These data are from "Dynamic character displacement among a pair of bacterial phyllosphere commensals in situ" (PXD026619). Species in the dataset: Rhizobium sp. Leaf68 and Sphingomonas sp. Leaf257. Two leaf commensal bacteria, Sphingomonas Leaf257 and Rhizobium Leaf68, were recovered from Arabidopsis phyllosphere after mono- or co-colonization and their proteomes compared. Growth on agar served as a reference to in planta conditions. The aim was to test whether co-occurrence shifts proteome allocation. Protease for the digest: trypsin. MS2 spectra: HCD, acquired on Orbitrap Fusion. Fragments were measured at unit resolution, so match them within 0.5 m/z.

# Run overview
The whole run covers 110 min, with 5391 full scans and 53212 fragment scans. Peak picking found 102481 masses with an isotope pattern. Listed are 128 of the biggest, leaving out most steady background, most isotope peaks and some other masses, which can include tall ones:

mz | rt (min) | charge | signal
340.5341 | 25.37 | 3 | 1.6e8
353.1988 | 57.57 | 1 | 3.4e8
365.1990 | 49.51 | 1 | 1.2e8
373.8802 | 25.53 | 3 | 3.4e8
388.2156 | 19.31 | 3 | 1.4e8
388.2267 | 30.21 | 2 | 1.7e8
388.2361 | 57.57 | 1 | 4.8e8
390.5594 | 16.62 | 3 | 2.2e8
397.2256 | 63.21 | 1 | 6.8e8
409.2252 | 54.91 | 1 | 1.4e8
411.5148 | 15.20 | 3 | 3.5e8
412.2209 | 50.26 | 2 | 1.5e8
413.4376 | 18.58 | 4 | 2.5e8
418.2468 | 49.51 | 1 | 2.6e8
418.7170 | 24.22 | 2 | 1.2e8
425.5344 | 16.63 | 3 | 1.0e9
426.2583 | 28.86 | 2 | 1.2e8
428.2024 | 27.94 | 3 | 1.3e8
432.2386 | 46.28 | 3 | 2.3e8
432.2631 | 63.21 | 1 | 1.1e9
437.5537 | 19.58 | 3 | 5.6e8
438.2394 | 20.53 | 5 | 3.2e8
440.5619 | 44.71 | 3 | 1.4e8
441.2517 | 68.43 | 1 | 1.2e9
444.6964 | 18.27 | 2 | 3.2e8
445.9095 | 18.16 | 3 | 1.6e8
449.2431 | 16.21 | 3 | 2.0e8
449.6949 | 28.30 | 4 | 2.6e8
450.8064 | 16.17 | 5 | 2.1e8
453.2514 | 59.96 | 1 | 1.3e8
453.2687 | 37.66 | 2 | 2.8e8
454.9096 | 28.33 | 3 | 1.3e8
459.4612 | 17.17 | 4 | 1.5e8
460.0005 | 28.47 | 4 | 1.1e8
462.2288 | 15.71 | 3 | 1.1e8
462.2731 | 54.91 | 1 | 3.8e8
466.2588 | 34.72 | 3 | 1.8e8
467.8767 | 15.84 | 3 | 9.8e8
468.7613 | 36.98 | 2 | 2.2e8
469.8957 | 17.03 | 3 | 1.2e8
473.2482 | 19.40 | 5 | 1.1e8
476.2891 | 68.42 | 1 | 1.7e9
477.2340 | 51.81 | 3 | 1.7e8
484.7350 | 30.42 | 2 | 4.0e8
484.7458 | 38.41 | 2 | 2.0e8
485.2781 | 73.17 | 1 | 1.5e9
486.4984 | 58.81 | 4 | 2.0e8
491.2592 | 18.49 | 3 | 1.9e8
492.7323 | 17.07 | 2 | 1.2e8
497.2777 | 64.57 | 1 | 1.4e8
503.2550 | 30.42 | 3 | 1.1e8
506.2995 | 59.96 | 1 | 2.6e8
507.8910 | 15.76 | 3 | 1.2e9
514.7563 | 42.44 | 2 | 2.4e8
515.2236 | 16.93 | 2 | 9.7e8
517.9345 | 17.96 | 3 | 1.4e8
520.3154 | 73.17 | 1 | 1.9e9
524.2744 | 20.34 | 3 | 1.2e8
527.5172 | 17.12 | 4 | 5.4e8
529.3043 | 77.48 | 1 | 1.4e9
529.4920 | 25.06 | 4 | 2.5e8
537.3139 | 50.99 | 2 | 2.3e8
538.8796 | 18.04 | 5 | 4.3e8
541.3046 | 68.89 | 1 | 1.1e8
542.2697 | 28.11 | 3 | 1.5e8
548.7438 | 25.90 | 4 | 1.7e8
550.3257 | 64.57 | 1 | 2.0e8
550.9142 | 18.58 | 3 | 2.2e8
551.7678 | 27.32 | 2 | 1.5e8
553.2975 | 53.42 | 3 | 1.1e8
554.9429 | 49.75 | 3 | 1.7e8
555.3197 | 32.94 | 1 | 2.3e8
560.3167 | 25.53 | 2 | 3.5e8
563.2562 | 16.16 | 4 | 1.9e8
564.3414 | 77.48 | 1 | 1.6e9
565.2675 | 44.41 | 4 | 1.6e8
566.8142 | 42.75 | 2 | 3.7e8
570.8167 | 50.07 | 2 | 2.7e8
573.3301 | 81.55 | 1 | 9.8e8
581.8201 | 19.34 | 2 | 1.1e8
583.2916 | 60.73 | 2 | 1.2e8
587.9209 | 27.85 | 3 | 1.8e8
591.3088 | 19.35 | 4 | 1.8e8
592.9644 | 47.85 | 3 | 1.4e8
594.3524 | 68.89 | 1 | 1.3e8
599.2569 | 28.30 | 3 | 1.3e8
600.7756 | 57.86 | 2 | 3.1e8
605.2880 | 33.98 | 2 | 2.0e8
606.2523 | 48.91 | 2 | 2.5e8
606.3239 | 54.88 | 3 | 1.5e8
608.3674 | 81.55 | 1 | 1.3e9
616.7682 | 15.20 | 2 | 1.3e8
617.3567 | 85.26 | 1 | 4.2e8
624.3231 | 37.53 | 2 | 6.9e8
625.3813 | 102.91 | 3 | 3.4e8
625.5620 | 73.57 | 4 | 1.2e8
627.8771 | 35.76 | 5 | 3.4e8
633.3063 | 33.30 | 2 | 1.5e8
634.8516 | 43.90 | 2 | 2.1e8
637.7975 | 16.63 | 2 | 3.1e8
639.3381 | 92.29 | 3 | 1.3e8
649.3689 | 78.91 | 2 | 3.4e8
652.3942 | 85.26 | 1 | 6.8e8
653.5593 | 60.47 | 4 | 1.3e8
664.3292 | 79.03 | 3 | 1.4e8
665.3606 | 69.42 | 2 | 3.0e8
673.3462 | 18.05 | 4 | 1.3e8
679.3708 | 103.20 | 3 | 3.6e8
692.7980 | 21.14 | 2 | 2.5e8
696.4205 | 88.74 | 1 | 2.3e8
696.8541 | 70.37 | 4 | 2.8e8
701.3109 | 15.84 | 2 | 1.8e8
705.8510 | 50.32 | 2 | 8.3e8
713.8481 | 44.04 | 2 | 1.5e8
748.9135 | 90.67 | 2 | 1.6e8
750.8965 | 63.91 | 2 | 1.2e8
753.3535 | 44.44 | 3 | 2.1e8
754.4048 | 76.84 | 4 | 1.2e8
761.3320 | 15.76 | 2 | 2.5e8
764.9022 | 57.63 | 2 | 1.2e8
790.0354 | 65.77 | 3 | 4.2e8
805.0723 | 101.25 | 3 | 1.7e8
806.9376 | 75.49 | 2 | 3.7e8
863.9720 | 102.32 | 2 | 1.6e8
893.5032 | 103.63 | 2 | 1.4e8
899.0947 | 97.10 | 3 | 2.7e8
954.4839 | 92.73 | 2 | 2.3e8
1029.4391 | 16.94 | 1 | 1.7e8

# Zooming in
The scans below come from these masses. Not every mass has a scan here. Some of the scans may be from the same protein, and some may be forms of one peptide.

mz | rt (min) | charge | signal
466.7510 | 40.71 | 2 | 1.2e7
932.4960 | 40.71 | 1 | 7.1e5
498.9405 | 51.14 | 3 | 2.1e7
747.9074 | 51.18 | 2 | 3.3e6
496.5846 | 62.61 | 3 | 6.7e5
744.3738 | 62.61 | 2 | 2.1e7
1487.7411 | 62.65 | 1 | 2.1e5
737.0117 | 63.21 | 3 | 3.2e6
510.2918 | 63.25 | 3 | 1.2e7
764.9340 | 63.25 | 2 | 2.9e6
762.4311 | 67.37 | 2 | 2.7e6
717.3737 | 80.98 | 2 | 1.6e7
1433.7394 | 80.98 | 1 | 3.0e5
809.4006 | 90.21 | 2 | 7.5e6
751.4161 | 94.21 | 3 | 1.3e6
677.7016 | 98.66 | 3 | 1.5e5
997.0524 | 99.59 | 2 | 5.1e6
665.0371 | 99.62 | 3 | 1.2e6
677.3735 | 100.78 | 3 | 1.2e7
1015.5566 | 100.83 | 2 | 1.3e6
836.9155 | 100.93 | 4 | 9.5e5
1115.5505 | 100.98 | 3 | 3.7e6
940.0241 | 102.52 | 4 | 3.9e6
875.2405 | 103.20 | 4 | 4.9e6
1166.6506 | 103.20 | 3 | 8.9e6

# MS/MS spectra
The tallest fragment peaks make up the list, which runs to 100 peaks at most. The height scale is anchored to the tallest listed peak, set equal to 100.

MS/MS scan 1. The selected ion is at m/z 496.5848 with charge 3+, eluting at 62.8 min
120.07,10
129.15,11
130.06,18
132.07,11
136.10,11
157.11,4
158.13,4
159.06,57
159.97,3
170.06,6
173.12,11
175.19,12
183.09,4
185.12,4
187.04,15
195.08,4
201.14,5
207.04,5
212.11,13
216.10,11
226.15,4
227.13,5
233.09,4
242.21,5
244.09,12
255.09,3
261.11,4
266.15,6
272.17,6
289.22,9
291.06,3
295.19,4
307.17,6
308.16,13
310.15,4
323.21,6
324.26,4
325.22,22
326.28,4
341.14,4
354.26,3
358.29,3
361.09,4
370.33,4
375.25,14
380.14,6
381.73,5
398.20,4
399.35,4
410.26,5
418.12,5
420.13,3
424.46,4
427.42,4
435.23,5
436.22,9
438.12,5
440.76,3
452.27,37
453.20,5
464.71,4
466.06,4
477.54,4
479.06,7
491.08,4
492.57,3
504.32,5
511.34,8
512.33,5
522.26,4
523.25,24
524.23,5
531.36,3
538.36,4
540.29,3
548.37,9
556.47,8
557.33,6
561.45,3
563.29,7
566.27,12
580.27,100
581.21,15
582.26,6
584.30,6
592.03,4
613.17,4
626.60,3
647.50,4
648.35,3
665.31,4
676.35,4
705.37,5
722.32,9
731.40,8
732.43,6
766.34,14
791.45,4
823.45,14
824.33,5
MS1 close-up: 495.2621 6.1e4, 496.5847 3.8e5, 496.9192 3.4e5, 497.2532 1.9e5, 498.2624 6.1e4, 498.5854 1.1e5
Likeliest peptide: NPLPGSVGWGAYNR (0.99)
Peak labels: 136.10: imm Y, 159.06: imm W, 175.19: y1, 212.11: b2, 289.22: y2, 307.17: b3-H2O, 308.16: b3-NH3, 325.22: b3, 452.27: y3, 453.20: y3 isotope, 523.25: y4, 524.23: y4 isotope, 548.37: b6-H2O, 566.27: b6, 580.27: y5, 581.21: y5 isotope, 665.31: b7, 722.32: b8, 766.34: y6, 823.45: y7, 824.33: y7 isotope

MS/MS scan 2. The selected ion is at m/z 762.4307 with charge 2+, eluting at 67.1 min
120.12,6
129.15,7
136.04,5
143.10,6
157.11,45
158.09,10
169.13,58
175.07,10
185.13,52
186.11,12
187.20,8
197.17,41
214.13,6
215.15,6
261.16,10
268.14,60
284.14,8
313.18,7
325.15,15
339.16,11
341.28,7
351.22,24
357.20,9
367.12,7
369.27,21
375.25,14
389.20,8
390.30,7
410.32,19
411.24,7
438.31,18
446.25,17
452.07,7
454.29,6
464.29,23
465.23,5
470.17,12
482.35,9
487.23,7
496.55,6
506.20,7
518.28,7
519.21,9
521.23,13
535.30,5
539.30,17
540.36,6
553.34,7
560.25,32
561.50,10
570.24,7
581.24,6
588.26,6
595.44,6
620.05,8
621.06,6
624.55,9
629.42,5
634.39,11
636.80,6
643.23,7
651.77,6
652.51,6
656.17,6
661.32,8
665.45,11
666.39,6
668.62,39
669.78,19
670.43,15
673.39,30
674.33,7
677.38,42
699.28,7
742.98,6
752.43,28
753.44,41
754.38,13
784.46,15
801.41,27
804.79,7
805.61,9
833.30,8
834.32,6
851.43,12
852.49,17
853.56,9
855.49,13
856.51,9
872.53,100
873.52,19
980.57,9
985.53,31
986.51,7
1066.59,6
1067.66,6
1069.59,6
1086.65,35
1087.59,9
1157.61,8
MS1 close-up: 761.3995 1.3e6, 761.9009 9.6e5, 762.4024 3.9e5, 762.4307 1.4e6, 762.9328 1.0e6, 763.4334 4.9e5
Likeliest peptide: GLPVATIAQINANGGK (0.99)
Peak labels: 129.15: y1-H2O, 143.10: a2, 261.16: y3, 268.14: b3, 339.16: a4, 357.20: y4-H2O, 367.12: b4, 375.25: y4, 410.32: a5, 438.31: b5, 446.25: y5, 521.23: b6-H2O, 539.30: b6, 540.36: b6 isotope, 560.25: y6, 634.39: b7-H2O, 652.51: b7, 673.39: y7, 674.33: y7 isotope, 677.38: y14^2+, 753.44: precursor-H2O^2+, 801.41: y8, 851.43: b9, 872.53: y9, 873.52: y9 isotope, 985.53: y10, 986.51: y10 isotope, 1069.59: y11-NH3, 1086.65: y11, 1087.59: y11 isotope, 1157.61: y12

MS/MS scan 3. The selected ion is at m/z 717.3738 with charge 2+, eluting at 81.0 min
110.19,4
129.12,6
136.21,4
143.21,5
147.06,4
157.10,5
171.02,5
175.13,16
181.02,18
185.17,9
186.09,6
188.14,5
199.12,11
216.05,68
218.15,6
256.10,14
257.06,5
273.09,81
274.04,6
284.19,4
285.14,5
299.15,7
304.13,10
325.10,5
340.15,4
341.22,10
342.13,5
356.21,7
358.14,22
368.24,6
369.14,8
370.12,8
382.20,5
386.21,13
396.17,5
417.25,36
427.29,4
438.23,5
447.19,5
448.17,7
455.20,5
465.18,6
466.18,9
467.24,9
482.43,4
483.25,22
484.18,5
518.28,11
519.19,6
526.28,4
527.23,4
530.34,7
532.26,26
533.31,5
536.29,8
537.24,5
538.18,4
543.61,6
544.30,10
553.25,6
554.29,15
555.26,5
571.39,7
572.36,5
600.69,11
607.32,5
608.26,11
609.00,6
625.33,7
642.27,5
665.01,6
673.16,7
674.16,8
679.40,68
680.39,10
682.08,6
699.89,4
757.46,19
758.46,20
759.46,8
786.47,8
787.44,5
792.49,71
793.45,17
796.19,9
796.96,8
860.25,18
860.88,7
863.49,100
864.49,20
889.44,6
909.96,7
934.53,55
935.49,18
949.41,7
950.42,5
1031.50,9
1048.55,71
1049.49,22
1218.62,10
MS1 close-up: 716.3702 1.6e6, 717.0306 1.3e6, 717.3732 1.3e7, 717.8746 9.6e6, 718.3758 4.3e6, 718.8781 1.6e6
Likeliest peptide: SQGLNAALFDIER (0.99)
Peak labels: 157.10: y1-H2O, 175.13: y1, 188.14: a2, 199.12: b2-NH3, 216.05: b2, 256.10: b3-NH3, 273.09: b3, 304.13: y2, 358.14: a4, 368.24: b4-H2O, 369.14: b4-NH3, 386.21: b4, 417.25: y3, 483.25: b5-NH3, 484.18: b5-NH3 isotope, 532.26: y4, 533.31: y4 isotope, 553.25: b6-H2O, 554.29: b6-NH3, 555.26: b6-NH3 isotope, 571.39: b6, 625.33: b7-NH3, 642.27: b7, 679.40: y5, 680.39: y5 isotope, 792.49: y6, 793.45: y6 isotope, 863.49: y7, 864.49: y7 isotope, 934.53: y8, 935.49: y8 isotope, 1031.50: y9-NH3, 1048.55: y9, 1049.49: y9 isotope, 1218.62: y11

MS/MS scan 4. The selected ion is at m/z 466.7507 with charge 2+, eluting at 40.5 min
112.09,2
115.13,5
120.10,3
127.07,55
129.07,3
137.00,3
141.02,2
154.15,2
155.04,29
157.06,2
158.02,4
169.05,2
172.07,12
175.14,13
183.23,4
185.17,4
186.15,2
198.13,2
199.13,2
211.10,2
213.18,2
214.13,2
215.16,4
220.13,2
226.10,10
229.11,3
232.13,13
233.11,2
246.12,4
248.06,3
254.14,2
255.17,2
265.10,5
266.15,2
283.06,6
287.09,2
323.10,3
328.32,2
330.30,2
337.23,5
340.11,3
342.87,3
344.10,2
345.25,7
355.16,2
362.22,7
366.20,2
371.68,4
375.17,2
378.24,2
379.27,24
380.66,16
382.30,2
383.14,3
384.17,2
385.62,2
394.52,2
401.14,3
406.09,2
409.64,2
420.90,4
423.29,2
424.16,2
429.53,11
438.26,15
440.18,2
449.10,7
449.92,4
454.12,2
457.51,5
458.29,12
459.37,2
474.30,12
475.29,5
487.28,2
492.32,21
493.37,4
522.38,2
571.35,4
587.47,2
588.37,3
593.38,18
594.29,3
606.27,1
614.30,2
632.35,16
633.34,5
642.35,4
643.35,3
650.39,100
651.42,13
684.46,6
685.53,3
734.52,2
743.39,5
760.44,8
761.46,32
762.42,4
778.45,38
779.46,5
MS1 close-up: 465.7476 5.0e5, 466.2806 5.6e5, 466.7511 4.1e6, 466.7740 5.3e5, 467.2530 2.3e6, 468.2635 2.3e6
Likeliest peptide: GPQGTLFGR (0.99)
Peak labels: 120.10: imm F, 127.07: a2, 137.00: b2-H2O, 155.04: b2, 175.14: y1, 215.16: y2-NH3, 232.13: y2, 265.10: b3-H2O, 323.10: b4-NH3, 340.11: b4, 362.22: y3-NH3, 379.27: y3, 438.26: y8^2+, 474.30: y4-H2O, 492.32: y4, 493.37: y4 isotope, 593.38: y5, 594.29: y5 isotope, 632.35: y6-H2O, 650.39: y6, 651.42: y6 isotope, 684.46: b7-NH3, 685.53: b7-NH3 isotope, 760.44: y7-H2O, 761.46: y7-NH3, 762.42: y7-NH3 isotope, 778.45: y7, 779.46: y7 isotope

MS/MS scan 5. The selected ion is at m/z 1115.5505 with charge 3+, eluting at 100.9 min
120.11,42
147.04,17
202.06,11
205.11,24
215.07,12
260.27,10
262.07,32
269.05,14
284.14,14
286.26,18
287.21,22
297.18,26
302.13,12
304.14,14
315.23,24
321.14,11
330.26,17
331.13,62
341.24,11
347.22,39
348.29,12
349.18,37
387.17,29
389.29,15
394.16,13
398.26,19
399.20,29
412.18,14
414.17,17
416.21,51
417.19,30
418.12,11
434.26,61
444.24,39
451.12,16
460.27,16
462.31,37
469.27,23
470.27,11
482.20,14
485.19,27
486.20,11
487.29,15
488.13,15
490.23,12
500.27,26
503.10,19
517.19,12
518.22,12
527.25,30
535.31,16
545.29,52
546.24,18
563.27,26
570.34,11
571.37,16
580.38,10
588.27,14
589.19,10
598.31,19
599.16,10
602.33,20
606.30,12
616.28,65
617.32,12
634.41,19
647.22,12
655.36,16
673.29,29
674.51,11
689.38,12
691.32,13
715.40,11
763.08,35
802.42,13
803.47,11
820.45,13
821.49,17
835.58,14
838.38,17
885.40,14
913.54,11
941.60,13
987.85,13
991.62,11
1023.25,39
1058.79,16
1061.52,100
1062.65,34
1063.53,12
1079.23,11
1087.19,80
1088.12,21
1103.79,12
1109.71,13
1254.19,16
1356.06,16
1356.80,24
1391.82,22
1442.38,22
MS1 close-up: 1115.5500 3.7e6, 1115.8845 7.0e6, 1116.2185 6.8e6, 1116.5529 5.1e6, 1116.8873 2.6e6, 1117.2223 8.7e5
Likeliest peptide: FGGSLTAGFGNYGAYNTAAHVNLPEFNNISIK (0.99)
Peak labels: 120.11: imm F, 147.04: y1, 205.11: b2, 260.27: y2, 262.07: b3, 321.14: a4, 331.13: b4-H2O, 347.22: y3, 349.18: b4, 434.26: a5, 444.24: b5-H2O, 460.27: y4, 462.31: b5, 535.31: a6, 545.29: b6-H2O, 546.24: b6-H2O isotope, 563.27: b6, 616.28: b7-H2O, 617.32: b7-H2O isotope, 634.41: b7, 673.29: b8-H2O, 691.32: b8, 763.08: y13^2+, 835.58: y7, 838.38: b9, 941.60: y17^2+, 1023.25: y18^2+, 1058.79: y19^2+, 1061.52: y9, 1062.65: y9 isotope, 1087.19: y20^2+, 1109.71: precursor-H2O^3+, 1254.19: y23^2+, 1356.06: y25^2+, 1391.82: y26^2+, 1442.38: y27^2+

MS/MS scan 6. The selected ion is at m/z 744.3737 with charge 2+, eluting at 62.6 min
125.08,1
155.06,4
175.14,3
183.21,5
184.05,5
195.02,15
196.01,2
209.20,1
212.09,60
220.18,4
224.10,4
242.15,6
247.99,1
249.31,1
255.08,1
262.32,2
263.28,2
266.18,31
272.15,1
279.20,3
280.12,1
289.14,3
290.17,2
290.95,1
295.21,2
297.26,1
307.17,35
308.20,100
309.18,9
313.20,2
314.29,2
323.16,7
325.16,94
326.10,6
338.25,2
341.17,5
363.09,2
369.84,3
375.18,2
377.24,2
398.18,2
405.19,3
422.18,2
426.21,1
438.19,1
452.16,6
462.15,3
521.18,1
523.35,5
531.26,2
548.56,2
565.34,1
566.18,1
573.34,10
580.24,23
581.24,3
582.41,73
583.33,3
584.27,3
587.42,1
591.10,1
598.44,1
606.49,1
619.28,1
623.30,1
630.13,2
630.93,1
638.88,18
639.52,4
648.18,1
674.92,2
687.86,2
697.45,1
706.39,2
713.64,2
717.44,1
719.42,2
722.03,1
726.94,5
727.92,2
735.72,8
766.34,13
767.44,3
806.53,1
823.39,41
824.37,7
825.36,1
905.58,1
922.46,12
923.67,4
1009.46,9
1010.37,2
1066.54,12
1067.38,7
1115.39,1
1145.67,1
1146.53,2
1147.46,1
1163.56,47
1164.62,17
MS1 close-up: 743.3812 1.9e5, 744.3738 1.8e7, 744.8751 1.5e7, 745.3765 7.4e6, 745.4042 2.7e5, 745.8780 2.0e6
The same neutral mass as scan 1, at another charge and at about the same time. Shared peaks include that scan's b3, y1, y2, y3, y4, y5, y6 and y7.
Likeliest peptide: NPLPGSVGWGAYNR (0.99)
Peak labels: 175.14: y1, 184.05: a2, 195.02: b2-NH3, 212.09: b2, 289.14: y2, 307.17: b3-H2O, 308.20: b3-NH3, 325.16: b3, 405.19: b4-NH3, 422.18: b4, 452.16: y3, 462.15: b5-NH3, 523.35: y4, 573.34: y11-H2O^2+, 580.24: y5, 581.24: y5 isotope, 582.41: y11^2+, 638.88: y12^2+, 766.34: y6, 767.44: y6 isotope, 823.39: y7, 824.37: y7 isotope, 922.46: y8, 1009.46: y9, 1010.37: y9 isotope, 1066.54: y10, 1067.38: y10 isotope, 1163.56: y11, 1164.62: y11 isotope

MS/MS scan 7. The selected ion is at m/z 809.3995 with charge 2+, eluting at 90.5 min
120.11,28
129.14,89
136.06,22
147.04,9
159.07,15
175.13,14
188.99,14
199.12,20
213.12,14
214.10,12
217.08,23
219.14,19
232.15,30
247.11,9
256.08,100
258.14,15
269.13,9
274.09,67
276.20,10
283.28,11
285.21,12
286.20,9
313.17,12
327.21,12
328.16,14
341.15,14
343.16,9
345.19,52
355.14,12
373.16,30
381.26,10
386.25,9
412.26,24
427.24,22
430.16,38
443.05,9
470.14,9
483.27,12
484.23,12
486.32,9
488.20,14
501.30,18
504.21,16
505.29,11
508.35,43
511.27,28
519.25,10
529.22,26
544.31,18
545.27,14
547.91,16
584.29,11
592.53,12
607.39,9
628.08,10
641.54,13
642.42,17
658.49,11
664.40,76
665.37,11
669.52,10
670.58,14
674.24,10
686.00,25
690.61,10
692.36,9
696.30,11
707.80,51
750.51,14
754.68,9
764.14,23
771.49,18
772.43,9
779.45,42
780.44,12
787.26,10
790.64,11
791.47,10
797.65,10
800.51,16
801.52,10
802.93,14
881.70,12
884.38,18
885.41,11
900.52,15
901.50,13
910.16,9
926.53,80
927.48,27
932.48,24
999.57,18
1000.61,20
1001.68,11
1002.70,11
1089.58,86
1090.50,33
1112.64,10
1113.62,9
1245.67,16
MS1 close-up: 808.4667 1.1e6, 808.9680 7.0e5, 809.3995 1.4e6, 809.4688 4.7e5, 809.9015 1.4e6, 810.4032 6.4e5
Likeliest peptide: DTGVGVYFDGVYLGR (0.99)
Peak labels: 120.11: imm F, 136.06: imm Y, 175.13: y1, 188.99: a2, 199.12: b2-H2O, 217.08: b2, 232.15: y2, 256.08: b3-H2O, 274.09: b3, 327.21: y3-H2O, 328.16: y3-NH3, 345.19: y3, 355.14: b4-H2O, 373.16: b4, 412.26: b5-H2O, 430.16: b5, 501.30: a6, 508.35: y4, 511.27: b6-H2O, 529.22: b6, 607.39: y5, 664.40: y6, 665.37: y6 isotope, 692.36: b7, 779.45: y7, 780.44: y7 isotope, 800.51: precursor-H2O^2+, 926.53: y8, 927.48: y8 isotope, 1089.58: y9, 1090.50: y9 isotope, 1245.67: y11

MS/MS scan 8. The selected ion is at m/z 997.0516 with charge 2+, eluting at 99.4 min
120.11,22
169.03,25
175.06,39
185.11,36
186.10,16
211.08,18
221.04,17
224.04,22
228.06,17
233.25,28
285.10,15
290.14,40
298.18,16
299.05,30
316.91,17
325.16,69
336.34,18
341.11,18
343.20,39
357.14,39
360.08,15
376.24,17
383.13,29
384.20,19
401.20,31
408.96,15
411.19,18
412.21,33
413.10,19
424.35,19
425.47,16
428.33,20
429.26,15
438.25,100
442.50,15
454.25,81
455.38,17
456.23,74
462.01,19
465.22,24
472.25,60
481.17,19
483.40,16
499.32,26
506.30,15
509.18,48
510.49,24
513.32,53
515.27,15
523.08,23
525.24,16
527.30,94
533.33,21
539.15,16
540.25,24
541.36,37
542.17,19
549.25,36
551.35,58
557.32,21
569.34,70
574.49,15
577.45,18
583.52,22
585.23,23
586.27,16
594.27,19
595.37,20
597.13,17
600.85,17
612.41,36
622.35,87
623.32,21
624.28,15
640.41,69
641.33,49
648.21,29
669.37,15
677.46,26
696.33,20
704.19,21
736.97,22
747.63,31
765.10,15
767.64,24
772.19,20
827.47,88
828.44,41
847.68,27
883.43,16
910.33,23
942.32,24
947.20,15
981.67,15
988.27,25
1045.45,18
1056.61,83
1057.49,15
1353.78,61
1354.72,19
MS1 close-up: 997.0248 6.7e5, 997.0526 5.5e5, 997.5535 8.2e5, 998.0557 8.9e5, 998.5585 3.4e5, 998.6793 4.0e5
Likeliest peptide: LPSGTIAPLSPLVVVSGDN[Deamidated]R (0.99)
Peak labels: 175.06: y1, 211.08: b2, 290.14: y2, 298.18: b3, 428.33: a5, 438.25: b5-H2O, 456.23: b5, 541.36: a6, 549.25: y5, 551.35: b6-H2O, 569.34: b6, 612.41: a7, 622.35: b7-H2O, 623.32: b7-H2O isotope, 640.41: b7, 648.21: y6, 677.46: y13^2+, 988.27: precursor-H2O^2+, 1056.61: y10, 1057.49: y10 isotope, 1353.78: y13, 1354.72: y13 isotope

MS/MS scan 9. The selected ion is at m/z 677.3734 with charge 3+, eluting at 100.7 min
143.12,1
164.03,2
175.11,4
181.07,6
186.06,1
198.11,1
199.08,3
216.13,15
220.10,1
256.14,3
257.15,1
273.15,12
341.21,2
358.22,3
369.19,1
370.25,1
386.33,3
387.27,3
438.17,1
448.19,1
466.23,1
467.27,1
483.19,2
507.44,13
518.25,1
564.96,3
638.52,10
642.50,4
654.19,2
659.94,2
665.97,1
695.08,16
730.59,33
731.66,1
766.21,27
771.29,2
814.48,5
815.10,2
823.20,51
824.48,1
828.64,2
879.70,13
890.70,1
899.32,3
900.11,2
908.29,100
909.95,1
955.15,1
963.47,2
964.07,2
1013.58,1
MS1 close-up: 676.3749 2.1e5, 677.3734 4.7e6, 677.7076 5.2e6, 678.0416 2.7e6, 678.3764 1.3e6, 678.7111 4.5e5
Compared with scan 3, the neutral mass is about 596.37 Da heavier. Shared peaks include that scan's b2, b3, b7 and y1.
Likeliest peptide: SQGLNAALFDIERVEVLR (0.99)
Peak labels: 175.11: y1, 199.08: b2-NH3, 216.13: b2, 256.14: b3-NH3, 273.15: b3, 358.22: a4, 387.27: y3, 507.44: y8^2+, 564.96: y9^2+, 638.52: y10^2+, 642.50: b7, 695.08: y11^2+, 730.59: y12^2+, 766.21: y13^2+, 823.20: y14^2+, 879.70: y15^2+, 908.29: y16^2+

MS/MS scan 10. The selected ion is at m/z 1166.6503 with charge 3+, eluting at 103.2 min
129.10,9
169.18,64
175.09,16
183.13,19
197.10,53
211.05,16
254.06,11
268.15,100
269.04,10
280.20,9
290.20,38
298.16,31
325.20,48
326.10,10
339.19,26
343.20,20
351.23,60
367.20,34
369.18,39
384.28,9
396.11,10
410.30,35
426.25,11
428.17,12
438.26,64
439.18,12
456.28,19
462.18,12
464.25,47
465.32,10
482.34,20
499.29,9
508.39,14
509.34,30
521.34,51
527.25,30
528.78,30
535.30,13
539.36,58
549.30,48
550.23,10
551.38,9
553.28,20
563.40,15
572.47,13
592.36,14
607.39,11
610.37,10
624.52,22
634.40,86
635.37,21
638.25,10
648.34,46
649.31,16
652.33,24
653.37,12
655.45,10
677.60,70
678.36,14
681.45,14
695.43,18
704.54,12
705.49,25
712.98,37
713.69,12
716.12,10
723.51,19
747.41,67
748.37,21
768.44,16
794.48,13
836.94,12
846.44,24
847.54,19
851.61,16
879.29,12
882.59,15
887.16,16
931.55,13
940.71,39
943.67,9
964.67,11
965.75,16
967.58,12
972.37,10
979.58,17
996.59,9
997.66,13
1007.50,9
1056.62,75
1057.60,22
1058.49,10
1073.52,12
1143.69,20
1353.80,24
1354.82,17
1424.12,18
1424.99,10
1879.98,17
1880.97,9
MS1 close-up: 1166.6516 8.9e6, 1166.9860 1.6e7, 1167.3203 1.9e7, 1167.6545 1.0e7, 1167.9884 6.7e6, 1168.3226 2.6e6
Relative to scan 8, the neutral mass is about 1504.84 Da heavier. Shared peaks include that scan's y1, y2, y5, y6, y10, y13 and y13^2+.
Likeliest peptide: GLPVATIAQINANGGKLPSGTIAPLSPLVVVSGDN[Deamidated]R (0.99)
Peak labels: 175.09: y1, 268.15: b3, 290.20: y2, 367.20: b4, 410.30: a5, 438.26: b5, 439.18: b5 isotope, 462.18: y4, 521.34: b6-H2O, 539.36: b6, 549.30: y5, 550.23: y5 isotope, 572.47: y11^2+, 634.40: b7-H2O, 635.37: b7-H2O isotope, 648.34: y6, 649.31: y6 isotope, 677.60: y13^2+, 705.49: b8-H2O, 712.98: y14^2+, 723.51: b8, 747.41: y7, 748.37: y7 isotope, 846.44: y8, 851.61: b9, 931.55: y19-H2O^2+, 940.71: y19^2+, 964.67: b10, 1056.62: y10, 1057.60: y10 isotope, 1143.69: y11, 1353.80: y13, 1354.82: y13 isotope, 1424.12: y29^2+, 1879.98: y19, 1880.97: y19 isotope

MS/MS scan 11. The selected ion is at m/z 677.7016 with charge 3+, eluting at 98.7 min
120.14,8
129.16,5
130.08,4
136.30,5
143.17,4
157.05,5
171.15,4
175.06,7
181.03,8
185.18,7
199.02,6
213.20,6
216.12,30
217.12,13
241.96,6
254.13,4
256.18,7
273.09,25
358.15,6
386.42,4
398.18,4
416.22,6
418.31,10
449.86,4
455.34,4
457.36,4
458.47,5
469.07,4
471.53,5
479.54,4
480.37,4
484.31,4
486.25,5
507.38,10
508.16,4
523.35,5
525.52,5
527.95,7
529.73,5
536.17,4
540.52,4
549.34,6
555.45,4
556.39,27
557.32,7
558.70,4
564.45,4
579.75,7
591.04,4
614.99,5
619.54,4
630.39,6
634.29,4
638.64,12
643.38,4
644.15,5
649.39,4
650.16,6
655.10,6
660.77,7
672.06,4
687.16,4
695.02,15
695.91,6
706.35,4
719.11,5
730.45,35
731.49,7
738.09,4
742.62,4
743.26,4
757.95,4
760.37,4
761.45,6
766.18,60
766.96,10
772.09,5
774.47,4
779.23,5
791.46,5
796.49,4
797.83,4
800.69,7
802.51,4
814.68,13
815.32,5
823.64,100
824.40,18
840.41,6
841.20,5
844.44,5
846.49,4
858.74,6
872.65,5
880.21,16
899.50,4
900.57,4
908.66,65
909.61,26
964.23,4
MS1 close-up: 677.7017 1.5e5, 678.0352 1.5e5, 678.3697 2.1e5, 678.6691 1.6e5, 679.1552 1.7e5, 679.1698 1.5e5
Against scan 9, the neutral mass is about 0.98 Da heavier. Recurring here: that scan's y1, y8^2+, y10^2+, y11^2+, y12^2+, y13^2+, y14^2+ and y16^2+.
Likeliest peptide: SQGLN[Deamidated]AALFDIERVEVLR (0.90)
Peak labels: 120.14: imm F, 175.06: y1, 216.12: b2, 273.09: b3, 507.38: y8^2+, 638.64: y10^2+, 643.38: b7, 695.02: y11^2+, 730.45: y12^2+, 766.18: y13^2+, 823.64: y14^2+, 880.21: y15^2+, 900.57: y7, 908.66: y16^2+

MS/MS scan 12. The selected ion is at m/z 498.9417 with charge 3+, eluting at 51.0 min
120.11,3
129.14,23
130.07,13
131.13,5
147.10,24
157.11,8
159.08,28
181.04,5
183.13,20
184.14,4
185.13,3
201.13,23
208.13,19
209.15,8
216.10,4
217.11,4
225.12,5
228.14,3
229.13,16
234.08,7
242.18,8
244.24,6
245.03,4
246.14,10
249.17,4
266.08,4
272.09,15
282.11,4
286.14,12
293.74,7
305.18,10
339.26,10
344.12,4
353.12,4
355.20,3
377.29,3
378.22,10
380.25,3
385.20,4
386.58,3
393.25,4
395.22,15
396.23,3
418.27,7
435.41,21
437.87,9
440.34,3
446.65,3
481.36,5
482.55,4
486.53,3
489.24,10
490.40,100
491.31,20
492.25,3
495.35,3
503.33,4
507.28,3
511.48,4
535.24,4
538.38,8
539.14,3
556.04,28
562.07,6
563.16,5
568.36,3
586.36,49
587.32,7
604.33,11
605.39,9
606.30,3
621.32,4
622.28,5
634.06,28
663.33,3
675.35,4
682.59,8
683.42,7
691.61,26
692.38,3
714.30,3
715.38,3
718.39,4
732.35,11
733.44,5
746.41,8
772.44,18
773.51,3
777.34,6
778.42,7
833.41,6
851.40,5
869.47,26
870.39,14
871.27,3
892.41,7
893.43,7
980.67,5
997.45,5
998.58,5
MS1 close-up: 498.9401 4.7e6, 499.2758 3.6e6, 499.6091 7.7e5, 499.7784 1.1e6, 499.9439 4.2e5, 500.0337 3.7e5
Likeliest peptide: LDGVIQHQNPFVK (0.99)
Peak labels: 120.11: imm F, 129.14: y1-H2O, 147.10: y1, 201.13: a2, 228.14: y2-H2O, 229.13: b2, 246.14: y2, 286.14: b3, 385.20: b4, 393.25: y3, 435.41: y7^2+, 490.40: y4, 491.31: y4 isotope, 556.04: y9^2+, 586.36: y5-H2O, 604.33: y5, 634.06: y11^2+, 682.59: y12-H2O^2+, 691.61: y12^2+, 732.35: y6, 733.44: y6 isotope, 869.47: y7, 870.39: y7 isotope, 997.45: y8

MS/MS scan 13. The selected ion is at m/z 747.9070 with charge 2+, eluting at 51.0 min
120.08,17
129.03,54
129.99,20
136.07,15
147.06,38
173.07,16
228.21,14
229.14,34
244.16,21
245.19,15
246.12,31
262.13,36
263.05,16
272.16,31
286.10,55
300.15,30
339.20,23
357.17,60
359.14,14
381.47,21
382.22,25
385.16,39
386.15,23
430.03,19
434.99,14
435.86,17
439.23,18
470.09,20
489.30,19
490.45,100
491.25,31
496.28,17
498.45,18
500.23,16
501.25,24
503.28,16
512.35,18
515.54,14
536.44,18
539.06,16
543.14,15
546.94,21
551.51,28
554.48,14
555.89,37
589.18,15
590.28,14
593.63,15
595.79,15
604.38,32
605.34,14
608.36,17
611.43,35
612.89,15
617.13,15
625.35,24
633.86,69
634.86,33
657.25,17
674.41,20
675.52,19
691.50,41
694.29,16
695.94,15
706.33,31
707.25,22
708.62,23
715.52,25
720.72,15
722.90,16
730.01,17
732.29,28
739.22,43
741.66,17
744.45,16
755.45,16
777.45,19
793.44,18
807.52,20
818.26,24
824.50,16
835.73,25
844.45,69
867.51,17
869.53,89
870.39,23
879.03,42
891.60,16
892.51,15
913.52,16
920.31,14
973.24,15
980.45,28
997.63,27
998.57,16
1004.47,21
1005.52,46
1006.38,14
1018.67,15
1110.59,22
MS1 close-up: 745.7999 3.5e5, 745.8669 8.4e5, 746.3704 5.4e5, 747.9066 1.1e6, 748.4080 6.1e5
Same neutral mass as scan 12, at another charge and at about the same time. Shared peaks include that scan's y4, y5, y6, y7, y8, y9^2+, y11^2+ and y12^2+.
Likeliest peptide: LDGVIQHQNPFVK (0.99)
Peak labels: 120.08: imm F, 129.03: y1-H2O, 147.06: y1, 228.21: y2-H2O, 229.14: b2, 246.12: y2, 286.10: b3, 385.16: b4, 490.45: y4, 498.45: b5, 555.89: y9^2+, 604.38: y5, 605.34: y5 isotope, 608.36: b6-H2O, 633.86: y11^2+, 691.50: y12^2+, 732.29: y6, 739.22: precursor-H2O^2+, 869.53: y7, 870.39: y7 isotope, 891.60: b8, 997.63: y8, 998.57: y8 isotope, 1005.52: b9, 1006.38: b9 isotope, 1110.59: y9

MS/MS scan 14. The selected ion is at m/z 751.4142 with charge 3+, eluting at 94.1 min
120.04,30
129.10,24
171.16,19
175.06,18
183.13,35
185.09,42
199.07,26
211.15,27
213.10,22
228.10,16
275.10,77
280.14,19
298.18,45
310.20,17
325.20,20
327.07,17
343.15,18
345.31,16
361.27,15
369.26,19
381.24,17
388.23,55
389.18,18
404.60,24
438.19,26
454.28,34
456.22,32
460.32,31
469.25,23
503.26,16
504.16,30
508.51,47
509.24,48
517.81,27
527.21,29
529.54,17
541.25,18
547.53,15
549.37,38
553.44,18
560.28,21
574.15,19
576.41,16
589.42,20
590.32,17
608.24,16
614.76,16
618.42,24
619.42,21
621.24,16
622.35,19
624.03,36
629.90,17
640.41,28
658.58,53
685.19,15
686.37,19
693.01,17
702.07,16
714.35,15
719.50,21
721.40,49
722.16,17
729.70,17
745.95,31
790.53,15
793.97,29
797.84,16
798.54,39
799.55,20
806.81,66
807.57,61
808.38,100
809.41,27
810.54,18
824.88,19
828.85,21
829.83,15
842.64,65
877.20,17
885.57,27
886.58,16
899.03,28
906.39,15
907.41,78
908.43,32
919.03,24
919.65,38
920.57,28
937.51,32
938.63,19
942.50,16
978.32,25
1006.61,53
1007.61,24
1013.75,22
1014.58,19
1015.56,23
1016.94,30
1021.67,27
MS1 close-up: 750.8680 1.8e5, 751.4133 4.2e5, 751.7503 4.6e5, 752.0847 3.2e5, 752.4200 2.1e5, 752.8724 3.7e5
Against scan 8, this peptide measures about 259.13 Da heavier. Recurring here: scan 8's b2, b3, b5 and b7. Shifted by that mass, divided by the ion's charge: that scan's y2 to 549.37 (y4 here), y5 to 808.38 (y7 here), y6 to 907.41 (y8 here), y13^2+ to 806.81 (y15^2+ here).
Likeliest peptide: LPSGTIAPLSPLVVVSGDN[Deamidated]RMK (0.80) / LPSGTIAPLSPLVVVSGDNR[Deamidated]MK (0.10)
Peak labels for the first candidate: 129.10: y1-H2O, 183.13: a2, 211.15: b2, 280.14: b3-H2O, 298.18: b3, 454.28: y8^2+, 456.22: b5, 517.81: b11^2+, 549.37: y4, 553.44: y10^2+, 622.35: b7-H2O, 624.03: b13^2+, 640.41: b7, 658.58: y12^2+, 702.07: y13^2+, 721.40: y6, 806.81: y15^2+, 808.38: y7, 809.41: y7 isotope, 842.64: y16^2+, 899.03: y17^2+, 907.41: y8, 908.43: y8 isotope, 937.51: b10, 938.63: b10 isotope, 978.32: y19^2+, 1006.61: y9, 1007.61: y9 isotope, 1021.67: y20^2+

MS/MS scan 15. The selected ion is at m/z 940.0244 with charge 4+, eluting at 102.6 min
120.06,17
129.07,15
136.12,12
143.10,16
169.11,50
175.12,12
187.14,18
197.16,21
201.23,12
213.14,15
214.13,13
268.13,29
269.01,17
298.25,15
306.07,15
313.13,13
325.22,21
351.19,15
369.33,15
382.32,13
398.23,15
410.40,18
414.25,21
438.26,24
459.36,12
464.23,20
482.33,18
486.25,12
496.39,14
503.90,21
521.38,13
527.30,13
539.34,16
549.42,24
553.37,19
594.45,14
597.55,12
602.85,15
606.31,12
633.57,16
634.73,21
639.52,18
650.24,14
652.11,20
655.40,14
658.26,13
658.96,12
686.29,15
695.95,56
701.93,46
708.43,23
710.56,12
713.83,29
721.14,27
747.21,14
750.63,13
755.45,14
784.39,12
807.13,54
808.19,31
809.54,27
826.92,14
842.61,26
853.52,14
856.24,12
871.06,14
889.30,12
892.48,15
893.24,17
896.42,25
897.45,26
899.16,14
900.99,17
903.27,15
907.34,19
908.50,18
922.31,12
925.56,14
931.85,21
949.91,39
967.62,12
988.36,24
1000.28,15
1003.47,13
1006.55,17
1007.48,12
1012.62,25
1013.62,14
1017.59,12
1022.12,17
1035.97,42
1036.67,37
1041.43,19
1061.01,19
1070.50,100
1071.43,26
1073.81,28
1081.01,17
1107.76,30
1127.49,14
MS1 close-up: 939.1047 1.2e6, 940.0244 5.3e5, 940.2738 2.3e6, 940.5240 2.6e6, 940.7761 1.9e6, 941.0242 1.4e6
Relative to scan 10, this peptide measures about 259.14 Da heavier. Recurring here: that scan's b3, b5 and b6. Moved by the same mass, divided by the ion's charge: that scan's y2 to 549.42 (y4 here), y4 to 721.14 (y6 here), y6 to 907.34 (y8 here), y7 to 1006.55 (y9 here), y11^2+ to 701.93 (y13^2+ here).
Likeliest peptide: GLPVATIAQINANGGKLPSGTIAPLSPLVVVSGDN[Deamidated]RMK (0.85) / other (0.15)
Peak labels: 143.10: a2, 268.13: b3, 438.26: b5, 539.34: b6, 549.42: y4, 701.93: y13^2+, 721.14: y6, 807.13: y15^2+, 907.34: y8, 949.91: y18^2+, 1006.55: y9, 1007.48: y9 isotope, 1035.97: y31^3+, 1070.50: y21^2+

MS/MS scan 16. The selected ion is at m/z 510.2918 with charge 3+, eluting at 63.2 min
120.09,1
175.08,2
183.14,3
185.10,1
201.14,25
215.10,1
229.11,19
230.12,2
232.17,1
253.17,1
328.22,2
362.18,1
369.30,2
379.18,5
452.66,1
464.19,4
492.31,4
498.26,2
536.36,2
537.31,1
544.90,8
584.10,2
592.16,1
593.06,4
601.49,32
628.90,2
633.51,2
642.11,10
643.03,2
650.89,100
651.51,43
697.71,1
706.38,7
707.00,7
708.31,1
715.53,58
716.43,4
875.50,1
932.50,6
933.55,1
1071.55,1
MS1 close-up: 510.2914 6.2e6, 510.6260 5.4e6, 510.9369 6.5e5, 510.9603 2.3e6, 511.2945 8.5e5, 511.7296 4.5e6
Compared with scan 4, this peptide measures about 596.37 Da heavier. Recurring here: that scan's y1, y3 and y4.
Likeliest peptide: VEVLRGPQGTLFGR (0.99)
Peak labels: 120.09: imm F, 175.08: y1, 201.14: a2, 229.11: b2, 328.22: b3, 379.18: y3, 492.31: y4, 544.90: y10^2+, 601.49: y11^2+, 642.11: y12-H2O^2+, 650.89: y12^2+, 706.38: y13-H2O^2+, 715.53: y13^2+, 875.50: y8, 932.50: y9, 933.55: y9 isotope

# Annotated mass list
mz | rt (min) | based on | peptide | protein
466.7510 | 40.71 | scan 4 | GPQGTLFGR | TonB-dependent receptor (A0ABU5LMK3)
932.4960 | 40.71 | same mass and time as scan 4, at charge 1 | GPQGTLFGR | TonB-dependent receptor (A0ABU5LMK3)
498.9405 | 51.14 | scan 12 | LDGVIQHQNPFVK | TonB-dependent receptor (A0ABU5LMK3)
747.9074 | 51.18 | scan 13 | LDGVIQHQNPFVK | TonB-dependent receptor (A0ABU5LMK3)
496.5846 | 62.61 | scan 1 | NPLPGSVGWGAYNR | TonB-dependent receptor (A0ABU5LMK3)
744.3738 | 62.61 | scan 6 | NPLPGSVGWGAYNR | TonB-dependent receptor (A0ABU5LMK3)
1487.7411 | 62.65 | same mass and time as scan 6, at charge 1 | NPLPGSVGWGAYNR | TonB-dependent receptor (A0ABU5LMK3)
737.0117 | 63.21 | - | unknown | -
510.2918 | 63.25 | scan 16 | VEVLRGPQGTLFGR | TonB-dependent receptor (A0ABU5LMK3)
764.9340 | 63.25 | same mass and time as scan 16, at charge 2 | VEVLRGPQGTLFGR | TonB-dependent receptor (A0ABU5LMK3)
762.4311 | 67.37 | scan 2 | GLPVATIAQINANGGK | TonB-dependent receptor (A0ABU5LMK3)
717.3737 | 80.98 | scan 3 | SQGLNAALFDIER | TonB-dependent receptor (A0ABU5LMK3)
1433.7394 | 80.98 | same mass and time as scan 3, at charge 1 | SQGLNAALFDIER | TonB-dependent receptor (A0ABU5LMK3)
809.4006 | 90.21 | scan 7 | DTGVGVYFDGVYLGR | TonB-dependent receptor (A0ABU5LMK3)
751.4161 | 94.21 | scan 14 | LPSGTIAPLSPLVVVSGDN[Deamidated]RMK (site uncertain) | TonB-dependent receptor (A0ABU5LMK3)
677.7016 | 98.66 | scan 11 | SQGLN[Deamidated]AALFDIERVEVLR | TonB-dependent receptor (A0ABU5LMK3)
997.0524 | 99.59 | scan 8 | LPSGTIAPLSPLVVVSGDN[Deamidated]R | TonB-dependent receptor (A0ABU5LMK3)
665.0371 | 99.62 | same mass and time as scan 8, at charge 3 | LPSGTIAPLSPLVVVSGDN[Deamidated]R | TonB-dependent receptor (A0ABU5LMK3)
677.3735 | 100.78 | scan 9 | SQGLNAALFDIERVEVLR | TonB-dependent receptor (A0ABU5LMK3)
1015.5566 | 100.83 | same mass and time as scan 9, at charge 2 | SQGLNAALFDIERVEVLR | TonB-dependent receptor (A0ABU5LMK3)
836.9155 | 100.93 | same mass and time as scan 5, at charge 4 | FGGSLTAGFGNYGAYNTAAHVNLPEFNNISIK | TonB-dependent receptor (A0ABU5LMK3)
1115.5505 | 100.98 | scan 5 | FGGSLTAGFGNYGAYNTAAHVNLPEFNNISIK | TonB-dependent receptor (A0ABU5LMK3)
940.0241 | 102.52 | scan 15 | GLPVATIAQINANGGKLPSGTIAPLSPLVVVSGDN[Deamidated]RMK | TonB-dependent receptor (A0ABU5LMK3)
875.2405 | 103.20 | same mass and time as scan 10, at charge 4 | GLPVATIAQINANGGKLPSGTIAPLSPLVVVSGDN[Deamidated]R | TonB-dependent receptor (A0ABU5LMK3)
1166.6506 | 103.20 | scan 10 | GLPVATIAQINANGGKLPSGTIAPLSPLVVVSGDN[Deamidated]R | TonB-dependent receptor (A0ABU5LMK3)

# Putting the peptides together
- Scans 1, 2, 3, 4, 5, 6, 7, 8, 9, 10, 11, 12, 13, 14, 15 and 16: 13 peptides of TonB-dependent receptor (N4G62_03920, A0ABU5LMK3, Sphingomonas sanguinis). These scans cover residues 129-170, 188-246 and 288-325 of its 802 residues.